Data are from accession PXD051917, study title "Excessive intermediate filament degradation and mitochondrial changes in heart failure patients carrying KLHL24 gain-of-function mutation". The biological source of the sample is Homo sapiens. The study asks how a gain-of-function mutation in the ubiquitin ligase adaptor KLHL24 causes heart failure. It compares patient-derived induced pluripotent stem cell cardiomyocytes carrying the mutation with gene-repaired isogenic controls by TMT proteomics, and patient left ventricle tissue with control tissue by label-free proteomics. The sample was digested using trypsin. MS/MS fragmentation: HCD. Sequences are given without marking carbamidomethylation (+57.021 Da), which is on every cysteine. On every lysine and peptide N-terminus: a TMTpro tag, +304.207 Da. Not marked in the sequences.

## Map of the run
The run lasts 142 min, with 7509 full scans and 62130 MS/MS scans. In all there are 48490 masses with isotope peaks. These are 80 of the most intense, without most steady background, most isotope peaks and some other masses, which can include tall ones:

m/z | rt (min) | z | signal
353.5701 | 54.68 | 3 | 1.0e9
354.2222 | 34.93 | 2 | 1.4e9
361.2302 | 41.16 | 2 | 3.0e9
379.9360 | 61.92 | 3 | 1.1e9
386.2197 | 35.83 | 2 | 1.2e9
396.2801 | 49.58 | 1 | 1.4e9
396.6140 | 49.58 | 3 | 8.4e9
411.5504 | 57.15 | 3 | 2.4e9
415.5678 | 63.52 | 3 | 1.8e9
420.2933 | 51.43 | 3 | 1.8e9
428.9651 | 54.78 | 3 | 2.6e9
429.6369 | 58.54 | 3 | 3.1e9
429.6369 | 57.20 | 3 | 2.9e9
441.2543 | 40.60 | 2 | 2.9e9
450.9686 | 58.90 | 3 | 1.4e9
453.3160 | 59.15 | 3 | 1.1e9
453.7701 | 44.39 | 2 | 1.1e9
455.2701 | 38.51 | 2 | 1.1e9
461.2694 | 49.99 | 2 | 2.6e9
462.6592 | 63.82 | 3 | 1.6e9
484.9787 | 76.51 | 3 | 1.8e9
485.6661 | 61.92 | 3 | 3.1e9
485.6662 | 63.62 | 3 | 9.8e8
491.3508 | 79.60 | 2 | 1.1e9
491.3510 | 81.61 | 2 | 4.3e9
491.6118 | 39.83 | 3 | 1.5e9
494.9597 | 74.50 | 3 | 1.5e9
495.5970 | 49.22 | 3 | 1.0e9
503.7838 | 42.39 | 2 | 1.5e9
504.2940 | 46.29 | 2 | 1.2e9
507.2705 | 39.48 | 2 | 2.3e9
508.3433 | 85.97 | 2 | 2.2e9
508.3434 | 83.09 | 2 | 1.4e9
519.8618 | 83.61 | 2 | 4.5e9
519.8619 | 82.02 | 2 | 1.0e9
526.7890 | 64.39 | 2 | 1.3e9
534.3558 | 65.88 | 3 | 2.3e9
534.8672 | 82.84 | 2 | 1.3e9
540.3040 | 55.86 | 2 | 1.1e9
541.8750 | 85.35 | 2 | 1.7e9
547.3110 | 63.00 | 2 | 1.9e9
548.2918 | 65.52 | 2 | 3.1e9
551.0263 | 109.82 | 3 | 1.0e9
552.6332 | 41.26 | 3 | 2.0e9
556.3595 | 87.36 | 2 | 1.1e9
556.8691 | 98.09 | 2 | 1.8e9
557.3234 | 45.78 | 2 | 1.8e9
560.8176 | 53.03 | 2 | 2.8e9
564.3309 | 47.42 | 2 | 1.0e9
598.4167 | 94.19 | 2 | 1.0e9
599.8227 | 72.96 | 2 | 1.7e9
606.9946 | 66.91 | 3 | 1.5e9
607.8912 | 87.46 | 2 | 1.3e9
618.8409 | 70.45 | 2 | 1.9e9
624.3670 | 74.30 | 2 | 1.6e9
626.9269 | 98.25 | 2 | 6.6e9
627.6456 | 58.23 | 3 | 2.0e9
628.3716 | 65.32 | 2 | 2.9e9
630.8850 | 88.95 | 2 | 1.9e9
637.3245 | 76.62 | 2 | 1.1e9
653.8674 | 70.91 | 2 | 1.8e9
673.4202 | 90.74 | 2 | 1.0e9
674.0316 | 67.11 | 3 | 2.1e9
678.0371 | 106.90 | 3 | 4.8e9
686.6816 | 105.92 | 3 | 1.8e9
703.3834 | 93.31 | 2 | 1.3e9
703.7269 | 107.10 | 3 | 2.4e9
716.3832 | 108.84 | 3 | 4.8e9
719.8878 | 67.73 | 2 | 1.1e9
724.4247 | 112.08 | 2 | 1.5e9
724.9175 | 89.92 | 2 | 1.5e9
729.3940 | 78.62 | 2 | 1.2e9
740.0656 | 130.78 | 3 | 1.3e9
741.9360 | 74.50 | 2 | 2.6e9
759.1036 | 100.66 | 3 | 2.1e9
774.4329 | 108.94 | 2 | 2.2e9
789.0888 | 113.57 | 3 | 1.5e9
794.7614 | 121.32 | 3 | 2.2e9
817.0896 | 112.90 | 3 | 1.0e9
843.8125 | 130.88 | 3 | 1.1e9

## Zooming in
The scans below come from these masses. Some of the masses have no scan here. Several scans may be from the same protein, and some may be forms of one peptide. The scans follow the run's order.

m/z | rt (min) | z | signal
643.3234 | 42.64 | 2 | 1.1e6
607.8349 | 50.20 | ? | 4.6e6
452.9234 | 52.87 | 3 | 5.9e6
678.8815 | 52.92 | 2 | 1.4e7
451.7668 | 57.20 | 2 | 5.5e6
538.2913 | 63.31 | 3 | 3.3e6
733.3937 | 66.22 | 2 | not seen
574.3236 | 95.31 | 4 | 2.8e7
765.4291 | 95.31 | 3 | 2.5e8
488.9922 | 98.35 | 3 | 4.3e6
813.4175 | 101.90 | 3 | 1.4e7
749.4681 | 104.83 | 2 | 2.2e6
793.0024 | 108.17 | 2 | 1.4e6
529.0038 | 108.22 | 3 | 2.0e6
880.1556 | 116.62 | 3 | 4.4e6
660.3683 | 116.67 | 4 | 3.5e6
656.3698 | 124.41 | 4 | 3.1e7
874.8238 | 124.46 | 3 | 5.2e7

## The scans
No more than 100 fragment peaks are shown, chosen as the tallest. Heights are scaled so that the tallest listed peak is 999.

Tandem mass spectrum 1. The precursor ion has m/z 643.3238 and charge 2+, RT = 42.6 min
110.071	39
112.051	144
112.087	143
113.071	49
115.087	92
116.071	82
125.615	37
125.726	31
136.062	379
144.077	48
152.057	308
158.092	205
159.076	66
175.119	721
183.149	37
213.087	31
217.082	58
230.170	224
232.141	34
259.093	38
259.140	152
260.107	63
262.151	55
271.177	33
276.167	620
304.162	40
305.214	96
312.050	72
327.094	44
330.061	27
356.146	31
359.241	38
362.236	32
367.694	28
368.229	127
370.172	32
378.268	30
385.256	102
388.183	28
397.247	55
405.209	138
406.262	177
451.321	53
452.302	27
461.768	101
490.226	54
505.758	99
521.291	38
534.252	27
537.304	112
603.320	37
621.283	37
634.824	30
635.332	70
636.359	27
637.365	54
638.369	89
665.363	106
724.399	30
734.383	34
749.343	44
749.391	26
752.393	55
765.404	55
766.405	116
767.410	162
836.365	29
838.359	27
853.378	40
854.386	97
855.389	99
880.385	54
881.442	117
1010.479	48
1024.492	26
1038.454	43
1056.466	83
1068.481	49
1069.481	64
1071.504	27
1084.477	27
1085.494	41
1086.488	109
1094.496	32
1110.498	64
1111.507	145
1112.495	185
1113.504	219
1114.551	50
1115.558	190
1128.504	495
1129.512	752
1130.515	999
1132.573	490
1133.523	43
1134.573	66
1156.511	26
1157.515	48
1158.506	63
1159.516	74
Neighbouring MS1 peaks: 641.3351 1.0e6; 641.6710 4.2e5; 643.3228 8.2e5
Identified fragments: 175.119 (y1) | 276.167 (y2) | 158.092 (y1-NH3) | 406.262 (b1) | 259.140 (y2-NH3) | 112.087 (imm. R-NH3) | 405.209 (y3) | 881.442 (b5) | 537.304 (b2) | 665.363 (b3) | 305.214 (whole tag) | 752.393 (b4) | 880.385 (y7) | 637.365 (a3) | 1010.479 (b6) | 749.343 (y6) | 621.283 (y5) | 734.383 (b4-H2O) | 1094.496 (b7-NH3) | 724.399 (a4) | 378.268 (a1) | 388.183 (y3-NH3) | 534.252 (y4)
Match: TMQSEETR 99%
Source protein: Calcium/calmodulin-dependent protein kinase type II subunit delta (CAMK2D, Q13557)

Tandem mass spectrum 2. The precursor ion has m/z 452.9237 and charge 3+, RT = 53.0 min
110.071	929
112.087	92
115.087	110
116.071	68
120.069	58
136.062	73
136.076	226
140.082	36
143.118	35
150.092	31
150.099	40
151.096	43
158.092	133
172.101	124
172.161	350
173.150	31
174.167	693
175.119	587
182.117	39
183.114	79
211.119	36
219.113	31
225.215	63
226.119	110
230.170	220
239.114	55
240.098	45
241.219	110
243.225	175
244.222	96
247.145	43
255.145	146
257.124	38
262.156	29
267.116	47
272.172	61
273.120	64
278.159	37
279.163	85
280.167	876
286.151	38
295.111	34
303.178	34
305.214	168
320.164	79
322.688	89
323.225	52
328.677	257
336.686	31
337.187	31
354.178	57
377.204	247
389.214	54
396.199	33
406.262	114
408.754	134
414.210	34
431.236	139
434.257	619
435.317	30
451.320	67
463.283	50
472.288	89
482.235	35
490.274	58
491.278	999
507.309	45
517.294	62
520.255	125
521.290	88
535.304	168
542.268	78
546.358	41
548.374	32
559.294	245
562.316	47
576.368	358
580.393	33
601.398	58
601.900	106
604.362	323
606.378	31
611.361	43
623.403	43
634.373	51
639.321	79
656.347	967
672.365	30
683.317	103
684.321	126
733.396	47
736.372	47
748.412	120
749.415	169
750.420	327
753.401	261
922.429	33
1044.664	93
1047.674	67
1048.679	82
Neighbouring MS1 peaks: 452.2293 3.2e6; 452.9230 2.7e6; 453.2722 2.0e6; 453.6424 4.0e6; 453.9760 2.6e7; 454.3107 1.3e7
Identified fragments: 491.278 (b2) | 656.347 (y5) | 434.257 (b1) | 175.119 (y1) | 576.368 (a3) | 604.362 (b3) | 753.401 (y6) | 328.677 (y5^2) | 377.204 (y6^2) | 559.294 (y4) | 305.214 (whole tag) | 431.236 (y3) | 158.092 (y1-NH3) | 406.262 (a1) | 112.087 (imm. R-NH3) | 639.321 (y5-NH3) | 320.164 (y5-NH3^2) | 542.268 (y4-NH3) | 354.178 (internal-PQQ) | 463.283 (a2) | 736.372 (y6-NH3) | 286.151 (y2-NH3) | 482.235 (internal-PQQQ) | 414.210 (y3-NH3) | 303.178 (y2)
Match: EGIPPQQQR 99%
Source protein: Ubiquitin-like protein NEDD8 (NEDD8, Q15843)

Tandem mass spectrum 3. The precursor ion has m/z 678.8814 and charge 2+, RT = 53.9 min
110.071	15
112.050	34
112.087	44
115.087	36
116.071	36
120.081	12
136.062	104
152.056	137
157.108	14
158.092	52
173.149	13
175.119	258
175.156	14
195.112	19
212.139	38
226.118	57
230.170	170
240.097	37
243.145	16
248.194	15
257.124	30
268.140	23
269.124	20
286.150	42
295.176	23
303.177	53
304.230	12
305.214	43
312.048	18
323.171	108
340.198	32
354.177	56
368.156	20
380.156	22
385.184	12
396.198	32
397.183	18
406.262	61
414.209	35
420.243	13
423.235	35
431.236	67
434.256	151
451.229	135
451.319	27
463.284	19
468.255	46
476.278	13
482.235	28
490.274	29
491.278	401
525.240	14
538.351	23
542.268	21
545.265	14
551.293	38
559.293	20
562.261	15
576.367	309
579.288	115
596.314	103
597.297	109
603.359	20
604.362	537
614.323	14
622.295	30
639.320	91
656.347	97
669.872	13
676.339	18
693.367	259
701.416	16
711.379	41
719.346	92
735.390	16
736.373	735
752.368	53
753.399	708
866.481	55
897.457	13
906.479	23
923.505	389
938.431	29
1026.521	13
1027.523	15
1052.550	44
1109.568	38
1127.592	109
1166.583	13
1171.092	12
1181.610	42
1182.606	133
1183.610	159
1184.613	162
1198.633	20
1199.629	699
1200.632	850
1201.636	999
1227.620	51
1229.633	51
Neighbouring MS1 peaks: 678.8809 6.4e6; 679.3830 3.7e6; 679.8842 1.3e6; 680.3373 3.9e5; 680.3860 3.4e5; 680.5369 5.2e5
The same neutral mass as scan 2, in a different charge state. Recurring here: scan 2's b2, b3, y1, y2, y3, y4, y5 and y6.
Identified fragments: 736.373 (y6-NH3) | 753.399 (y6) | 604.362 (b3) | 491.278 (b2) | 923.505 (y8) | 576.367 (a3) | 175.119 (y1) | 434.256 (b1) | 451.229 (internal-PPQQ) | 579.288 (internal-PPQQQ) | 323.171 (internal-PPQ) | 656.347 (y5) | 639.320 (y5-NH3) | 431.236 (y3) | 406.262 (a1) | 226.118 (internal-PQ) | 354.177 (internal-PQQ) | 866.481 (y7) | 303.177 (y2) | 158.092 (y1-NH3) | 112.087 (imm. R-NH3) | 305.214 (whole tag) | 286.150 (y2-NH3) | 414.209 (y3-NH3) | 257.124 (internal-QQ) | 482.235 (internal-PQQQ) | 906.479 (y8-NH3) | 542.268 (y4-NH3) | 559.293 (y4) | 195.112 (internal-PP) | 463.284 (a2) | 701.416 (b4) | 157.108 (y1-H2O) | 669.872 (p-H2O^2) | 385.184 (internal-QQQ)
Match: EGIPPQQQR 99%
Source protein: Ubiquitin-like protein NEDD8 (NEDD8, Q15843)

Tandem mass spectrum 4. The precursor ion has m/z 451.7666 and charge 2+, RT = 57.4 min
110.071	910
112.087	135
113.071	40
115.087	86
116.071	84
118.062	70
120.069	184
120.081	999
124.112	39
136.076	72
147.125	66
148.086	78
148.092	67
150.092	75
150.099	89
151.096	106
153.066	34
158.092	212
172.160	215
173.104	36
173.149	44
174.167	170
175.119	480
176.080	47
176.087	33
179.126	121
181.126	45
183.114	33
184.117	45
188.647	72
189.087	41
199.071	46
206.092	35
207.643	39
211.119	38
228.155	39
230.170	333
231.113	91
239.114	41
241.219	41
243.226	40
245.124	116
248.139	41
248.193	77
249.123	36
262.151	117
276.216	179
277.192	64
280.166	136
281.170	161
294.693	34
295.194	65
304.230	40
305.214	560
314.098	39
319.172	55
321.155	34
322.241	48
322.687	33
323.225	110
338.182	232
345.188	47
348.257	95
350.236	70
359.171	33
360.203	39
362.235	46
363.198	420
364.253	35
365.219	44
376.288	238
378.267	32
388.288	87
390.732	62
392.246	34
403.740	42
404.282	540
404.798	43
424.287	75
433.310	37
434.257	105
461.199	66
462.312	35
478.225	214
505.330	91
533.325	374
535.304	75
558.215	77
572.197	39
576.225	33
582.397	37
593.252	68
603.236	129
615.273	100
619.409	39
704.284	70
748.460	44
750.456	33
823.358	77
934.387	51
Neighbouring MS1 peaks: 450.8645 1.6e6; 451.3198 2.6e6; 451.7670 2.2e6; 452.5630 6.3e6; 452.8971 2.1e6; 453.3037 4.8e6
Identified fragments: none made
Match: unassigned

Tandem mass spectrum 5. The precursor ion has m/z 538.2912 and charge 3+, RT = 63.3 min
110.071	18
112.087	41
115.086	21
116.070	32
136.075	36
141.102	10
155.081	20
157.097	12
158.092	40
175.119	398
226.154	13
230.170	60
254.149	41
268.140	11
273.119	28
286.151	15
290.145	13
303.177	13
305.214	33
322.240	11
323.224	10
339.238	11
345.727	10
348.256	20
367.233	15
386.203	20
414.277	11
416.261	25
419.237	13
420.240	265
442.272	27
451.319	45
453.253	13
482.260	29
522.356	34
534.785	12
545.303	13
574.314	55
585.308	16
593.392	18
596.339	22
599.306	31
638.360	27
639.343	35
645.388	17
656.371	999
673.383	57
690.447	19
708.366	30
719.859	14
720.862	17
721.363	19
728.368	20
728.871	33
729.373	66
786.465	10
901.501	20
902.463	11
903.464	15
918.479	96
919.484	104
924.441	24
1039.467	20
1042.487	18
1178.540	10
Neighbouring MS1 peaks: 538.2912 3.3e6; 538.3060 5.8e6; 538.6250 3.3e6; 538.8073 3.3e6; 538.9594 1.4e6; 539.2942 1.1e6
Identified fragments: 175.119 (y1) | 112.087 (imm. R-NH3) | 158.092 (y1-NH3) | 136.075 (imm. Y) | 305.214 (whole tag) | 599.306 (b7^2) | 708.366 (y5) | 416.261 (y3) | 924.441 (y7) | 1039.467 (y8) | 286.151 (y2-NH3) | 545.303 (y4) | 453.253 (b5^2) | 303.177 (y2) | 534.785 (b6^2) | 1178.540 (y9-NH3)
Match: IRDSEYEIQR 99%
Source protein: Centromere protein C (CENPC, Q03188)
Probable co-eluting peptide: DPGVLDR (2+), giving 290.145 (y2) | 574.314 (b3) | 656.371 (y6) | 673.383 (b4) | 786.465 (b5)

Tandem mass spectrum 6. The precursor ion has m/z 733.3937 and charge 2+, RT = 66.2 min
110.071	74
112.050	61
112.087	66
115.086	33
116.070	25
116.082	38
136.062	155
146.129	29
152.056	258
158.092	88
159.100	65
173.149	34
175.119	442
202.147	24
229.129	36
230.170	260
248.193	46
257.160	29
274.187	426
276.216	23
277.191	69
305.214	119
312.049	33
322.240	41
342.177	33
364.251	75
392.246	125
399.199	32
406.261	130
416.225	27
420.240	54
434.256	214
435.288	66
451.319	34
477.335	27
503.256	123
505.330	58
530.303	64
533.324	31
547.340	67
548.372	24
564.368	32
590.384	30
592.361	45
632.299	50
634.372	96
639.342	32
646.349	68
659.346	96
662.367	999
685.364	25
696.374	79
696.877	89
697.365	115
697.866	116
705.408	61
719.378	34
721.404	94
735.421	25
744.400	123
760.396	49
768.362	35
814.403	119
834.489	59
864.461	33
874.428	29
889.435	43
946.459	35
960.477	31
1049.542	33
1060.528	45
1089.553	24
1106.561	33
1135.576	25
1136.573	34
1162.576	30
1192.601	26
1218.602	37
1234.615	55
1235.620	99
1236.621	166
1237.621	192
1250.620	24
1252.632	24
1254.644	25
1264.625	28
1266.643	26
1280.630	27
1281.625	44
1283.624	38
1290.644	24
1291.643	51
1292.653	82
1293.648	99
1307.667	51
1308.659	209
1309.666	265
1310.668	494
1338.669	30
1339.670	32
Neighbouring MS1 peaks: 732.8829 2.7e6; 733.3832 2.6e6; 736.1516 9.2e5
Identified fragments: 175.119 (y1) | 406.261 (b1) | 503.256 (y5) | 305.214 (whole tag) | 158.092 (y1-NH3) | 112.087 (imm. R-NH3) | 834.489 (b5) | 632.299 (y6) | 592.361 (b3) | 1060.528 (y10) | 342.177 (y3-NH3) | 564.368 (a3) | 399.199 (y4-NH3) | 874.428 (y8) | 416.225 (y4)
Match: TSVLEESGPSR 85%
Source protein: Centromere protein C (CENPC, Q03188)

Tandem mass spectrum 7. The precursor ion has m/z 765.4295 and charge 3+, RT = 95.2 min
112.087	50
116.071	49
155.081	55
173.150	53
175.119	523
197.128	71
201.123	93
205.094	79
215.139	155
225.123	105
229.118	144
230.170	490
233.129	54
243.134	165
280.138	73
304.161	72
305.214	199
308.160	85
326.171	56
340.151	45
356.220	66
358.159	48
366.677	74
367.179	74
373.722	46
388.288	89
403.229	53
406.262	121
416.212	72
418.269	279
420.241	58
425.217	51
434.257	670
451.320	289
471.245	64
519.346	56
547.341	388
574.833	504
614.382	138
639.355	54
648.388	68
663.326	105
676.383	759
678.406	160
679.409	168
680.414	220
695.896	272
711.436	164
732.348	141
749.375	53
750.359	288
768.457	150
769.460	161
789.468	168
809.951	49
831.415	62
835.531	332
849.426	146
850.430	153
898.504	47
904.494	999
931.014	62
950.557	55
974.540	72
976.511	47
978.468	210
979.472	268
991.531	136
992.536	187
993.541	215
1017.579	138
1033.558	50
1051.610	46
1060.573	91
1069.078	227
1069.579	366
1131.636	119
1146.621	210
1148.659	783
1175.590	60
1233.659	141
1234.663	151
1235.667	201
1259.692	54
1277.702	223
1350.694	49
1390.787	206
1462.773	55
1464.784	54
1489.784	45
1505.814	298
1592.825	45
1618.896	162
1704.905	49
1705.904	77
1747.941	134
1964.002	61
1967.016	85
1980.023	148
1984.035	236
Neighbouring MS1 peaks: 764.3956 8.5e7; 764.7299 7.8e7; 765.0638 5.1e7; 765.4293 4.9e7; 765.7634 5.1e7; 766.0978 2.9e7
Identified fragments: 904.494 (b5) | 1148.659 (y7) | 676.383 (b3) | 434.257 (b1) | 175.119 (y1) | 574.833 (y7^2) | 547.341 (b2) | 835.531 (y4) | 1505.814 (y10) | 418.269 (y4^2) | 695.896 (y9^2) | 1277.702 (y8) | 1146.621 (b7) | 1390.787 (y9) | 305.214 (whole tag) | 789.468 (b4) | 243.134 (internal-IE) | 1618.896 (y11) | 215.139 (internal-IE-CO) | 229.118 (internal-ID) | 1017.579 (b6) | 1747.941 (y12) | 406.262 (a1) | 1131.636 (y7-NH3) | 225.123 (internal-IE-H2O) | 201.123 (internal-ID-CO) | 304.161 (y2) | 648.388 (a3) | 356.220 (internal-IEI) | 471.245 (internal-IEID) | 931.014 (y13^2) | 519.346 (a2) | 950.557 (y5) | 1259.692 (y8-H2O) | 639.355 (y8^2) | 403.229 (y3) | 112.087 (imm. R-NH3) | 809.951 (y11^2) | 358.159 (internal-EID) | 1051.610 (y6) | 340.151 (internal-EID-H2O)
Match: EIEIDIEPTDKVER 99%
Source protein: Ubiquitin-like protein NEDD8 (NEDD8, Q15843)
Probable co-eluting peptide: DENSVELTMAEGPYK (3+), giving 451.320 (y1) | 614.382 (y2) | 663.326 (b3) | 711.436 (y3) | 750.359 (b4) | 768.457 (y4) | 849.426 (b5) | 978.468 (b6)

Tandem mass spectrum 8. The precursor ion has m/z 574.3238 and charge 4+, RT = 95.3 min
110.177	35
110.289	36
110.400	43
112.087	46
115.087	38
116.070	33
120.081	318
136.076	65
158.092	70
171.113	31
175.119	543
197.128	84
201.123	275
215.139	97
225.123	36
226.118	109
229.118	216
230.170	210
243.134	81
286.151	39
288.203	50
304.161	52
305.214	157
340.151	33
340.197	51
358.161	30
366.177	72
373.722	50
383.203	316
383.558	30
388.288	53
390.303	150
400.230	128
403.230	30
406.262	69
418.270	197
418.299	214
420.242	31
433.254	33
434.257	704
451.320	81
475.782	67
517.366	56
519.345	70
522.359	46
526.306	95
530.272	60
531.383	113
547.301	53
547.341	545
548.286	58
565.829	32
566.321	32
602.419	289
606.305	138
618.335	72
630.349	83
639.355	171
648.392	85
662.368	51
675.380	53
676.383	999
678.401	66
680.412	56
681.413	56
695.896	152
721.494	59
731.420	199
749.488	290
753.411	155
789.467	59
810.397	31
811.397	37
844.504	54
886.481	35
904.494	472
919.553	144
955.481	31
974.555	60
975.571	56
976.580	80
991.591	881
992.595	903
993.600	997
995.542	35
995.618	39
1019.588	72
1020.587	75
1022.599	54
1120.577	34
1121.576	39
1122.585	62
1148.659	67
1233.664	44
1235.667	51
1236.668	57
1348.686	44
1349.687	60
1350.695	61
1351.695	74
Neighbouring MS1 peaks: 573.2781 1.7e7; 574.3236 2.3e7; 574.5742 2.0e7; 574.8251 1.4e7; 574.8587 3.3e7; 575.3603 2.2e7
The same neutral mass as scan 7, at another charge and at about the same time. Shared peaks include scan 7's b5, y1, y2, y3, y4^2, y7, y8^2 and y9^2.
Identified fragments: 676.383 (b3) | 434.257 (b1) | 547.341 (b2) | 175.119 (y1) | 904.494 (b5) | 418.270 (y4^2) | 639.355 (y8^2) | 305.214 (whole tag) | 753.411 (y10^2) | 695.896 (y9^2) | 526.306 (y6^2) | 648.392 (a3) | 630.349 (y8-H2O^2) | 158.092 (y1-NH3) | 519.345 (a2) | 406.262 (a1) | 1148.659 (y7) | 475.782 (y5^2) | 789.467 (b4) | 304.161 (y2) | 112.087 (imm. R-NH3) | 286.151 (y2-H2O) | 886.481 (b5-H2O) | 340.151 (internal-EID-H2O) | 566.321 (y7-NH3^2) | 565.829 (y7-H2O^2) | 358.161 (internal-EID) | 403.230 (y3) | 383.558 (y7^3)
Match: EIEIDIEPTDKVER 99%
Source protein: Ubiquitin-like protein NEDD8 (NEDD8, Q15843)

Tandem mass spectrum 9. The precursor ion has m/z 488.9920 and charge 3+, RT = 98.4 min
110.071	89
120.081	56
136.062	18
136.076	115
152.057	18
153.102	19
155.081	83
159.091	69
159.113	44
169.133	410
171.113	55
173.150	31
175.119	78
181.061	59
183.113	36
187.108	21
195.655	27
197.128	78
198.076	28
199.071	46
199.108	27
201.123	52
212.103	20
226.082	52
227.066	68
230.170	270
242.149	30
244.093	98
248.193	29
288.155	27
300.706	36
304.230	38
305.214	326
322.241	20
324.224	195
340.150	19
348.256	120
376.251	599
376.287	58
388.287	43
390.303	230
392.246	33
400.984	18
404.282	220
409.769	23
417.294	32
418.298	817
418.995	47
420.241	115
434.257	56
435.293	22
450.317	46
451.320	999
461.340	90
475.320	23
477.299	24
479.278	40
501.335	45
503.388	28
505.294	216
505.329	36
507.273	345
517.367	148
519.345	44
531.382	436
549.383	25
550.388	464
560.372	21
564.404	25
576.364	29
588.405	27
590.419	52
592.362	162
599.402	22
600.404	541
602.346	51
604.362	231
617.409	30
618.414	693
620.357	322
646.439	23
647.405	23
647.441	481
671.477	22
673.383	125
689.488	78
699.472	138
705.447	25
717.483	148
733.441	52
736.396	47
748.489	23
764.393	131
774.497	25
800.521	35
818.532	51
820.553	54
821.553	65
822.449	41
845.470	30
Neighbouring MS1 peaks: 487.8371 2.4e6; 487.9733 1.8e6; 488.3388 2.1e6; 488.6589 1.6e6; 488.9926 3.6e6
Identified fragments: 451.320 (y1) | 418.298 (b1) | 618.414 (b3) | 600.404 (b3-H2O) | 647.441 (y3) | 550.388 (y2) | 531.382 (b2) | 169.133 (internal-PV-CO) | 305.214 (whole tag) | 390.303 (a1) | 324.224 (y3^2) | 717.483 (b4) | 699.472 (b4-H2O) | 689.488 (a4) | 197.128 (internal-PV) | 171.113 (internal-TP-CO) | 201.123 (internal-IS) | 590.419 (a3) | 818.532 (b5) | 159.113 (internal-SV-CO) | 183.113 (internal-IS-H2O) | 800.521 (b5-H2O) | 503.388 (a2) | 288.155 (internal-SVT) | 199.108 (internal-TP) | 748.489 (y4) | 187.108 (internal-SV)
Match: IISVTPVK 99%
Source protein: Sister chromatid cohesion protein PDS5 homolog A (PDS5A, Q29RF7)

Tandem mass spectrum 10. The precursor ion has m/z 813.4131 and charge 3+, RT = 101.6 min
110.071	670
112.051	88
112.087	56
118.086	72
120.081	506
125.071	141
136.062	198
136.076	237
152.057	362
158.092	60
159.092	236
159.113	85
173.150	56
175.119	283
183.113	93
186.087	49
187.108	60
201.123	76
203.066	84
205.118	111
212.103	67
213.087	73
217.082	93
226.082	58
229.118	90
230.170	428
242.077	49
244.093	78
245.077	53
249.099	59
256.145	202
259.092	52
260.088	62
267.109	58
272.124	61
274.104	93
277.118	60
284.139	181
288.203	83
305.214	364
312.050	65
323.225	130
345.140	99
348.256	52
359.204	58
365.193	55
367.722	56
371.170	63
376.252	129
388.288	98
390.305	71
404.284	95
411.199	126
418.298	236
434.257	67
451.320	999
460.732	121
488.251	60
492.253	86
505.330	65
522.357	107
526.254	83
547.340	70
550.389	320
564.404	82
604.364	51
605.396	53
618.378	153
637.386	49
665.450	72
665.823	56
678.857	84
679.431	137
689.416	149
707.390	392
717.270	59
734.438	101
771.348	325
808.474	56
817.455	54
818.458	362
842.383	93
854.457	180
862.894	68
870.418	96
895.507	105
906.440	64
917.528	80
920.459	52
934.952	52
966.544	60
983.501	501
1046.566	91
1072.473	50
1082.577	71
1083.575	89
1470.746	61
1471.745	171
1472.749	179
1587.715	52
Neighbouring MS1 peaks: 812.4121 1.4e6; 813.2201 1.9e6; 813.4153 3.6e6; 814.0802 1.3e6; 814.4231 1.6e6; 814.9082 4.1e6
Identified fragments: 451.320 (y1) | 120.081 (imm. F) | 983.501 (b6) | 707.390 (b4) | 305.214 (whole tag) | 550.389 (y2) | 418.298 (b1) | 854.457 (b5) | 679.431 (y3) | 895.507 (y5) | 1083.575 (b7 isotope) | 390.305 (a1) | 1082.577 (b7) | 505.330 (b2) | 260.088 (internal-GDS) | 272.124 (internal-VGD) | 966.544 (y6) | 808.474 (y4) | 242.077 (internal-GDS-H2O)
Match: ISSDFEVGDSMASEEVK 99%
Source protein: Conserved oligomeric Golgi complex subunit 4 (COG4, Q9H9E3)

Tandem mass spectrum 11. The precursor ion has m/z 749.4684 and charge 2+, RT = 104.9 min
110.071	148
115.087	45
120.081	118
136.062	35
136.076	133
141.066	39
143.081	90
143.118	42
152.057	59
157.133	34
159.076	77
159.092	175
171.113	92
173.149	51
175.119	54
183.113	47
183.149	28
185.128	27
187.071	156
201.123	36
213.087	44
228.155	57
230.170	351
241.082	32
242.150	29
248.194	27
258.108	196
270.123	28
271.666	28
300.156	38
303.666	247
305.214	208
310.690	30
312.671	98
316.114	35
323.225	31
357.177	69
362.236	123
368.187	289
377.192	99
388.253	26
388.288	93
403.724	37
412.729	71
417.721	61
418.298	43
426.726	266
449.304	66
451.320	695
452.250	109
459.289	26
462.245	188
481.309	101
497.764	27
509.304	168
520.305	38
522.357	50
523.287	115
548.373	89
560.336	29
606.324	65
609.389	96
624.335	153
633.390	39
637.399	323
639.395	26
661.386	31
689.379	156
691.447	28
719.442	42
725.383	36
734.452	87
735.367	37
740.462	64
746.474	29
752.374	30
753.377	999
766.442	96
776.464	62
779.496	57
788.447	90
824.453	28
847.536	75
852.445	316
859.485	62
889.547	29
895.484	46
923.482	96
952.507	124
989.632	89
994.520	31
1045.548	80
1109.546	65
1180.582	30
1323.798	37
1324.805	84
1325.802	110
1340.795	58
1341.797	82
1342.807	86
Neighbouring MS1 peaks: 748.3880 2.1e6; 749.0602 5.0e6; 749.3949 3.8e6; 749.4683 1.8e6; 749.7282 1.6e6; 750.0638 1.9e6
Identified fragments: 451.320 (y1) | 305.214 (whole tag) | 509.304 (b2) | 362.236 (b1) | 120.081 (imm. F) | 481.309 (a2) | 609.389 (y3) | 989.632 (y7) | 740.462 (p-H2O^2) | 776.464 (b5) | 779.496 (y5) | 522.357 (y2) | 719.442 (b4) | 889.547 (b6) | 560.336 (y8-NH3^2) | 691.447 (a4)
Match: GFPLGLSAK 99%
Source protein: SLAIN motif-containing protein 2 (SLAIN2, Q9P270)
Probable co-eluting peptide: M(ox)ATEVAADALGEEWK (3+), giving 523.287 (b2) | 624.335 (b3) | 637.399 (y2) | 753.377 (b4) | 766.442 (y3) | 852.445 (b5) | 895.484 (y4) | 923.482 (b6) | 952.507 (y5) | 994.520 (b7) | 1109.546 (b8) | 1180.582 (b9)

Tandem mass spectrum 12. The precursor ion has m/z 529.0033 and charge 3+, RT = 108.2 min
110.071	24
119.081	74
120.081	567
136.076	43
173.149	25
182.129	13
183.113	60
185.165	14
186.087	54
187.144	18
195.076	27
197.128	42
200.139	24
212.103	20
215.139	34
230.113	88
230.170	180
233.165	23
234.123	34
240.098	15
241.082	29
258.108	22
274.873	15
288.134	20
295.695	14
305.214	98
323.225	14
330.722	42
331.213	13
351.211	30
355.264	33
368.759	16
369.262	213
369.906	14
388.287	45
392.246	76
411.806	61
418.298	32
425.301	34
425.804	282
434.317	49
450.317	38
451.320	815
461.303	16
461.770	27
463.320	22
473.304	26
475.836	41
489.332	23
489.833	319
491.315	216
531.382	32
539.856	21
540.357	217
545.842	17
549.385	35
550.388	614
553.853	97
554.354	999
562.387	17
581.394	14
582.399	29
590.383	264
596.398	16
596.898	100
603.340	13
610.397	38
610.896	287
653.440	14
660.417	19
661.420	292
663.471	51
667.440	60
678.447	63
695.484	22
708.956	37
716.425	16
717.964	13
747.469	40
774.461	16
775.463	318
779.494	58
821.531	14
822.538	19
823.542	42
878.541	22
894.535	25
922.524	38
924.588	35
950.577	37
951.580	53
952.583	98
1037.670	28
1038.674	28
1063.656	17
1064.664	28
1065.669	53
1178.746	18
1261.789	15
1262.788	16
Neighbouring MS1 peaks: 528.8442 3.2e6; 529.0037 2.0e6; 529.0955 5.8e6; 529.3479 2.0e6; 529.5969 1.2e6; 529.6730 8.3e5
Identified fragments: 451.320 (y1) | 550.388 (y2) | 120.081 (imm. F) | 775.463 (b5) | 661.420 (b4) | 590.383 (b3) | 491.315 (b2) | 305.214 (whole tag) | 392.246 (b1) | 663.471 (y3) | 747.469 (a5) | 922.524 (b6) | 924.588 (y5) | 473.304 (b2-H2O) | 894.535 (a6) | 463.320 (a2) | 562.387 (a3)
Match: SVVANFIVK 99%
Source protein: Sister chromatid cohesion protein PDS5 homolog A (PDS5A, Q29RF7)

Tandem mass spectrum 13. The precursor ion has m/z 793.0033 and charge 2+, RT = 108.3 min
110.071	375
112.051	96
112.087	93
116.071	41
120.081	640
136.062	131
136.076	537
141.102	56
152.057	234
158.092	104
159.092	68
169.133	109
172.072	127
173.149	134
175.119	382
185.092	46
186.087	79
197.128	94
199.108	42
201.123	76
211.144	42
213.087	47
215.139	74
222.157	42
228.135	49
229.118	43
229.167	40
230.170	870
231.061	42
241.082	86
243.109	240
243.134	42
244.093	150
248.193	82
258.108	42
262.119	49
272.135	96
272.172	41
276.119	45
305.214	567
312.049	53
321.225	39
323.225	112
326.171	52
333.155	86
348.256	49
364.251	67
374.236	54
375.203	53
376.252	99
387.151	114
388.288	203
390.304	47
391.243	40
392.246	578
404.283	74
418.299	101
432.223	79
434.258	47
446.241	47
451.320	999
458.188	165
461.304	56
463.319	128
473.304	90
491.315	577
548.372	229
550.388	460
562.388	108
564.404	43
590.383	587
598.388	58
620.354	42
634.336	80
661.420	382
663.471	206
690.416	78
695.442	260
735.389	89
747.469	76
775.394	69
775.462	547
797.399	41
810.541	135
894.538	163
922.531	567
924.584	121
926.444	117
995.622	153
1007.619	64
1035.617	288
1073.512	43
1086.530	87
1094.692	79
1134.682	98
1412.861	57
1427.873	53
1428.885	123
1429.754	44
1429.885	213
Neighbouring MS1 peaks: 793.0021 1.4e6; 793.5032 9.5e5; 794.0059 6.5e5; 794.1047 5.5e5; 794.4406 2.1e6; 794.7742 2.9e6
The same neutral mass as scan 12, at another charge and at about the same time. The peaks in common include that scan's b3, b4, b5, b6, y1, y2, y3 and y5.
Identified fragments: 451.320 (y1) | 120.081 (imm. F) | 590.383 (b3) | 392.246 (b1) | 491.315 (b2) | 305.214 (whole tag) | 922.531 (b6) | 775.462 (b5) | 550.388 (y2) | 661.420 (b4) | 1035.617 (b7) | 663.471 (y3) | 894.538 (a6) | 995.622 (y6) | 810.541 (y4) | 463.319 (a2) | 924.584 (y5) | 562.388 (a3) | 158.092 (internal-AN-CO) | 1134.682 (b8) | 473.304 (b2-H2O) | 333.155 (internal-ANF) | 1094.692 (y7) | 432.223 (internal-VANF) | 186.087 (internal-AN) | 747.469 (a5) | 364.251 (a1) | 1007.619 (a7) | 375.203 (internal-NFI) | 262.119 (internal-NF) | 446.241 (internal-ANFI)
Match: SVVANFIVK 99%
Source protein: Sister chromatid cohesion protein PDS5 homolog A (PDS5A, Q29RF7)

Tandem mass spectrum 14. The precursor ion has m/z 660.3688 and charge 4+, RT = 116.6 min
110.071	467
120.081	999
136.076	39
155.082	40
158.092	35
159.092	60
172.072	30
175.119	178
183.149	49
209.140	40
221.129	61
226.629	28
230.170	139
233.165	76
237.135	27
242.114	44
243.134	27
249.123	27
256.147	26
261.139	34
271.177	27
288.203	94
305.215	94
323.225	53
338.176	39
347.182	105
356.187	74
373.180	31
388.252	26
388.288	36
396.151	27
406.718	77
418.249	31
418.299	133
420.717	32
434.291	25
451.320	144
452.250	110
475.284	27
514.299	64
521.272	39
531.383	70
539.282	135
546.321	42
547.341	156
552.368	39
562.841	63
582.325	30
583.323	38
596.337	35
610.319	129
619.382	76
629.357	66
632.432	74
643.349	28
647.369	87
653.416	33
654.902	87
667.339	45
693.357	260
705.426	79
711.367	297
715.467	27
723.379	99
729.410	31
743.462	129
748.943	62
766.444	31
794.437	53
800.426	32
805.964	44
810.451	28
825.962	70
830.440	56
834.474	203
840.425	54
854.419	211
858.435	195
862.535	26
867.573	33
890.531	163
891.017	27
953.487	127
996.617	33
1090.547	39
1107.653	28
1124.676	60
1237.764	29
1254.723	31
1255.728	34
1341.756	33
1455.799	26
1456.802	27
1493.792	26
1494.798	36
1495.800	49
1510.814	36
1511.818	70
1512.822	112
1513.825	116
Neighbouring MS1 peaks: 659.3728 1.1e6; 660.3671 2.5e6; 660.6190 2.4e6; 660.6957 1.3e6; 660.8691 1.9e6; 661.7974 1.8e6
Identified fragments: 120.081 (imm. F) | 711.367 (b4) | 693.357 (b4-H2O) | 834.474 (y12^2) | 858.435 (b5) | 175.119 (y1) | 539.282 (b2) | 610.319 (b3) | 452.250 (b1) | 305.215 (whole tag) | 647.369 (b4-CH4SO) | 654.902 (y8^2) | 705.426 (y9^2) | 619.382 (y7^2) | 825.962 (y12-NH3^2) | 562.841 (y6^2) | 748.943 (y10^2) | 221.129 (internal-TF-CO) | 1124.676 (y6) | 830.440 (a5) | 840.425 (b5-H2O) | 794.437 (b5-CH4SO) | 805.964 (y11^2) | 546.321 (b3-CH4SO) | 521.272 (b2-H2O) | 158.092 (y1-NH3) | 996.617 (y5) | 867.573 (y4) | 582.325 (a3) | 172.072 (internal-GN) | 1237.764 (y7) | 1107.653 (y6-NH3) | 243.134 (internal-EL) | 475.284 (b2-CH4SO) | 891.017 (y13^2) | 249.123 (internal-TF) | 434.291 (y4^2)
Match: M(ox)SATFIGNSTAIQELFKR 98%
Source protein: Tubulin beta-4B chain (TUBB4B, P68371) (or a close relative)

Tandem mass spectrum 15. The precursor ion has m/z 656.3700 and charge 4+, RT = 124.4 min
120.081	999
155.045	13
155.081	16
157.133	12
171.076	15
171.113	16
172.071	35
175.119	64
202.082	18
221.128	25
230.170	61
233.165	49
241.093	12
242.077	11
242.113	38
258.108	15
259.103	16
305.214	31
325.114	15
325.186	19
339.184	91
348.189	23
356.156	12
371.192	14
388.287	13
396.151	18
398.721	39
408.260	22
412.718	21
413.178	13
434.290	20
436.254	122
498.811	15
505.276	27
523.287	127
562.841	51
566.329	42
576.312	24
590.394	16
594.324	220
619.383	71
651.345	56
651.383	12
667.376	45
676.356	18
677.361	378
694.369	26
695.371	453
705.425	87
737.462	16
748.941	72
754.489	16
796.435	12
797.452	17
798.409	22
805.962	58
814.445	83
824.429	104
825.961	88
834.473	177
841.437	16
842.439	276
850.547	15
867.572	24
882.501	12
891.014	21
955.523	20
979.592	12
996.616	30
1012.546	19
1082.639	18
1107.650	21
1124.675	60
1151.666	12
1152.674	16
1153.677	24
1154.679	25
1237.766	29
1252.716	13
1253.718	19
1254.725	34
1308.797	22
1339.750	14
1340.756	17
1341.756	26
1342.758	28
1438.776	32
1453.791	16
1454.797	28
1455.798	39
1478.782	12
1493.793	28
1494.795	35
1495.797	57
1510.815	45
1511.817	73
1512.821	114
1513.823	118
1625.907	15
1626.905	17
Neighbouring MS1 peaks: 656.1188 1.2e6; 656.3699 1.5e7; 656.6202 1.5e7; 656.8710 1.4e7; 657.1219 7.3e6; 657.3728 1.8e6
Relative to scan 14, this peptide measures about 16.00 Da lighter. The peaks in common include scan 14's y6^2, y7, y7^2, y9^2, y10^2, y11^2, y12^2 and y13^2. Shifted by that mass: scan 14's b1 to 436.254, b2 to 523.287, b3 to 594.324, b4 to 695.371, b5 to 842.439.
Identified fragments: 120.081 (imm. F) | 695.371 (b4) | 677.361 (b4-H2O) | 842.439 (b5) | 594.324 (b3) | 834.473 (y12^2) | 523.287 (b2) | 436.254 (b1) | 824.429 (b5-H2O) | 825.961 (y12-NH3^2) | 705.425 (y9^2) | 814.445 (a5) | 748.941 (y10^2) | 619.383 (y7^2) | 175.119 (y1) | 1124.675 (y6) | 805.962 (y11^2) | 562.841 (y6^2) | 667.376 (a4) | 566.329 (a3) | 172.071 (internal-GN) | 305.214 (whole tag) | 996.616 (y5) | 1237.766 (y7) | 505.276 (b2-H2O) | 576.312 (b3-H2O) | 867.572 (y4) | 1308.797 (y8) | 408.260 (a1) | 891.014 (y13^2) | 1107.650 (y6-NH3) | 955.523 (b6) | 434.290 (y4^2) | 1012.546 (b7) | 202.082 (internal-NS) | 797.452 (y11-NH3^2) | 590.394 (y2-NH3) | 171.113 (internal-IG) | 754.489 (y3) | 737.462 (y3-NH3) | 259.103 (internal-GNS) | 498.811 (y5^2) | 258.108 (internal-QE) | 850.547 (y4-NH3) | 371.192 (internal-IQE) | 241.093 (internal-GNS-H2O) | 882.501 (y13-NH3^2) | 979.592 (y5-NH3)
Match: MSATFIGNSTAIQELFKR 99%
Source protein: Tubulin beta-4B chain (TUBB4B, P68371) (or a close relative)

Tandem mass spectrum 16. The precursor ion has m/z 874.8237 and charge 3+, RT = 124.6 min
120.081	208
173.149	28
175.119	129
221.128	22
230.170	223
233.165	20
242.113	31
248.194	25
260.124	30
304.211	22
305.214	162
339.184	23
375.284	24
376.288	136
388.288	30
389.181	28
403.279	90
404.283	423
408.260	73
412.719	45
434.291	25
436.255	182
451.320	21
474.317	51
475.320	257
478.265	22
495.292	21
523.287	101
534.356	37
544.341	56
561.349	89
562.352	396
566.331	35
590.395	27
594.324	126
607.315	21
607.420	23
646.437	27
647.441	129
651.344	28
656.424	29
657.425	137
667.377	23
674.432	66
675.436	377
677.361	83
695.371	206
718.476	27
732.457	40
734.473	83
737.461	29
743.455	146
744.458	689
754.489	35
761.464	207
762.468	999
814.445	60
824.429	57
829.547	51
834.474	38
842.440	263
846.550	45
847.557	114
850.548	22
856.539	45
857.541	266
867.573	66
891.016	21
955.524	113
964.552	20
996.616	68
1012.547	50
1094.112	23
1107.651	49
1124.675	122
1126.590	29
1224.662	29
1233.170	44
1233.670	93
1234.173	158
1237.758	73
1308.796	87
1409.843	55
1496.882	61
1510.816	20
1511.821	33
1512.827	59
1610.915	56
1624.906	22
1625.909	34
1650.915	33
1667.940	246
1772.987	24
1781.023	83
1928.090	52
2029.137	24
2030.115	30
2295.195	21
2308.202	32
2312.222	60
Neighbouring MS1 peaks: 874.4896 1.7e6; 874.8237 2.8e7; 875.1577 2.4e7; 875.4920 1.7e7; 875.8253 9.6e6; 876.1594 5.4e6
Same neutral mass as scan 15, at another charge and at about the same time. The peaks in common include scan 15's y4, y4^2, y5, y6, y7, y8, y12^2 and y13^2.
Identified fragments: 842.440 (b5) | 1667.940 (y12) | 120.081 (imm. F) | 695.371 (b4) | 436.255 (b1) | 305.214 (whole tag) | 175.119 (y1) | 594.324 (b3) | 1124.675 (y6) | 955.524 (b6) | 523.287 (b2) | 1308.796 (y8) | 677.361 (b4-H2O) | 1781.023 (y13) | 1237.758 (y7) | 408.260 (a1) | 996.616 (y5) | 867.573 (y4) | 1496.882 (y10) | 814.445 (a5) | 824.429 (b5-H2O) | 1610.915 (y11) | 1409.843 (y9) | 1928.090 (y14) | 1012.547 (b7) | 1107.651 (y6-NH3) | 834.474 (y12^2) | 566.331 (a3) | 754.489 (y3) | 1650.915 (y12-NH3) | 242.113 (internal-SAT-H2O) | 260.124 (internal-SAT) | 737.461 (y3-NH3) | 1126.590 (b8) | 590.395 (y2-NH3) | 434.291 (y4^2) | 2029.137 (y15) | 607.420 (y2) | 1094.112 (y17^2) | 667.377 (a4) | 304.211 (y2^2) | 850.548 (y4-NH3) | 495.292 (a2) | 891.016 (y13^2) | 964.552 (y14^2)
Match: MSATFIGNSTAIQELFKR 98%
Source protein: Tubulin beta-4B chain (TUBB4B, P68371) (or a close relative)

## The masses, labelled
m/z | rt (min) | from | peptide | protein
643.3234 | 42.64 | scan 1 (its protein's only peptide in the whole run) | TMQSEETR | CAMK2D (rests on one peptide)
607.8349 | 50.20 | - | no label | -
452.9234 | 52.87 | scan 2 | EGIPPQQQR | NEDD8
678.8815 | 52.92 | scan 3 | EGIPPQQQR | NEDD8
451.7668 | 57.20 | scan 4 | no label | -
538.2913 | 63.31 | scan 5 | IRDSEYEIQR | CENPC
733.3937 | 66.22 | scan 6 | TSVLEESGPSR | CENPC
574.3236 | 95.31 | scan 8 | EIEIDIEPTDKVER | NEDD8
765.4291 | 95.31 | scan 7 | EIEIDIEPTDKVER | NEDD8
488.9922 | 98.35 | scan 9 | IISVTPVK | PDS5A
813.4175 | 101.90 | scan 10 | ISSDFEVGDSMASEEVK | COG4
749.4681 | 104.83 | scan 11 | GFPLGLSAK | SLAIN2
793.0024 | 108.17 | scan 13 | SVVANFIVK | PDS5A
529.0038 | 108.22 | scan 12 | SVVANFIVK | PDS5A
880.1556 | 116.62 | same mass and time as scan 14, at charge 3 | M(ox)SATFIGNSTAIQELFKR | TUBB4B (or a close relative)
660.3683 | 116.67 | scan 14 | M(ox)SATFIGNSTAIQELFKR | TUBB4B (or a close relative)
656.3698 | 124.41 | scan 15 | MSATFIGNSTAIQELFKR | TUBB4B (or a close relative)
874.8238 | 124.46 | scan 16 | MSATFIGNSTAIQELFKR | TUBB4B (or a close relative)

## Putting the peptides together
- Scans 2, 3, 7 and 8: 2 peptides of Ubiquitin-like protein NEDD8 (NEDD8, Q15843). These scans cover residues 12-25 and 34-42 of its 81 residues.
- Scans 5 and 6: 2 peptides of Centromere protein C (CENPC, Q03188). These scans cover residues 247-256 and 678-688 of its 943 residues.
- Scans 9, 12 and 13: 2 peptides of Sister chromatid cohesion protein PDS5 homolog A (PDS5A, Q29RF7). These scans cover residues 797-805 and 1204-1211 of its 1337 residues.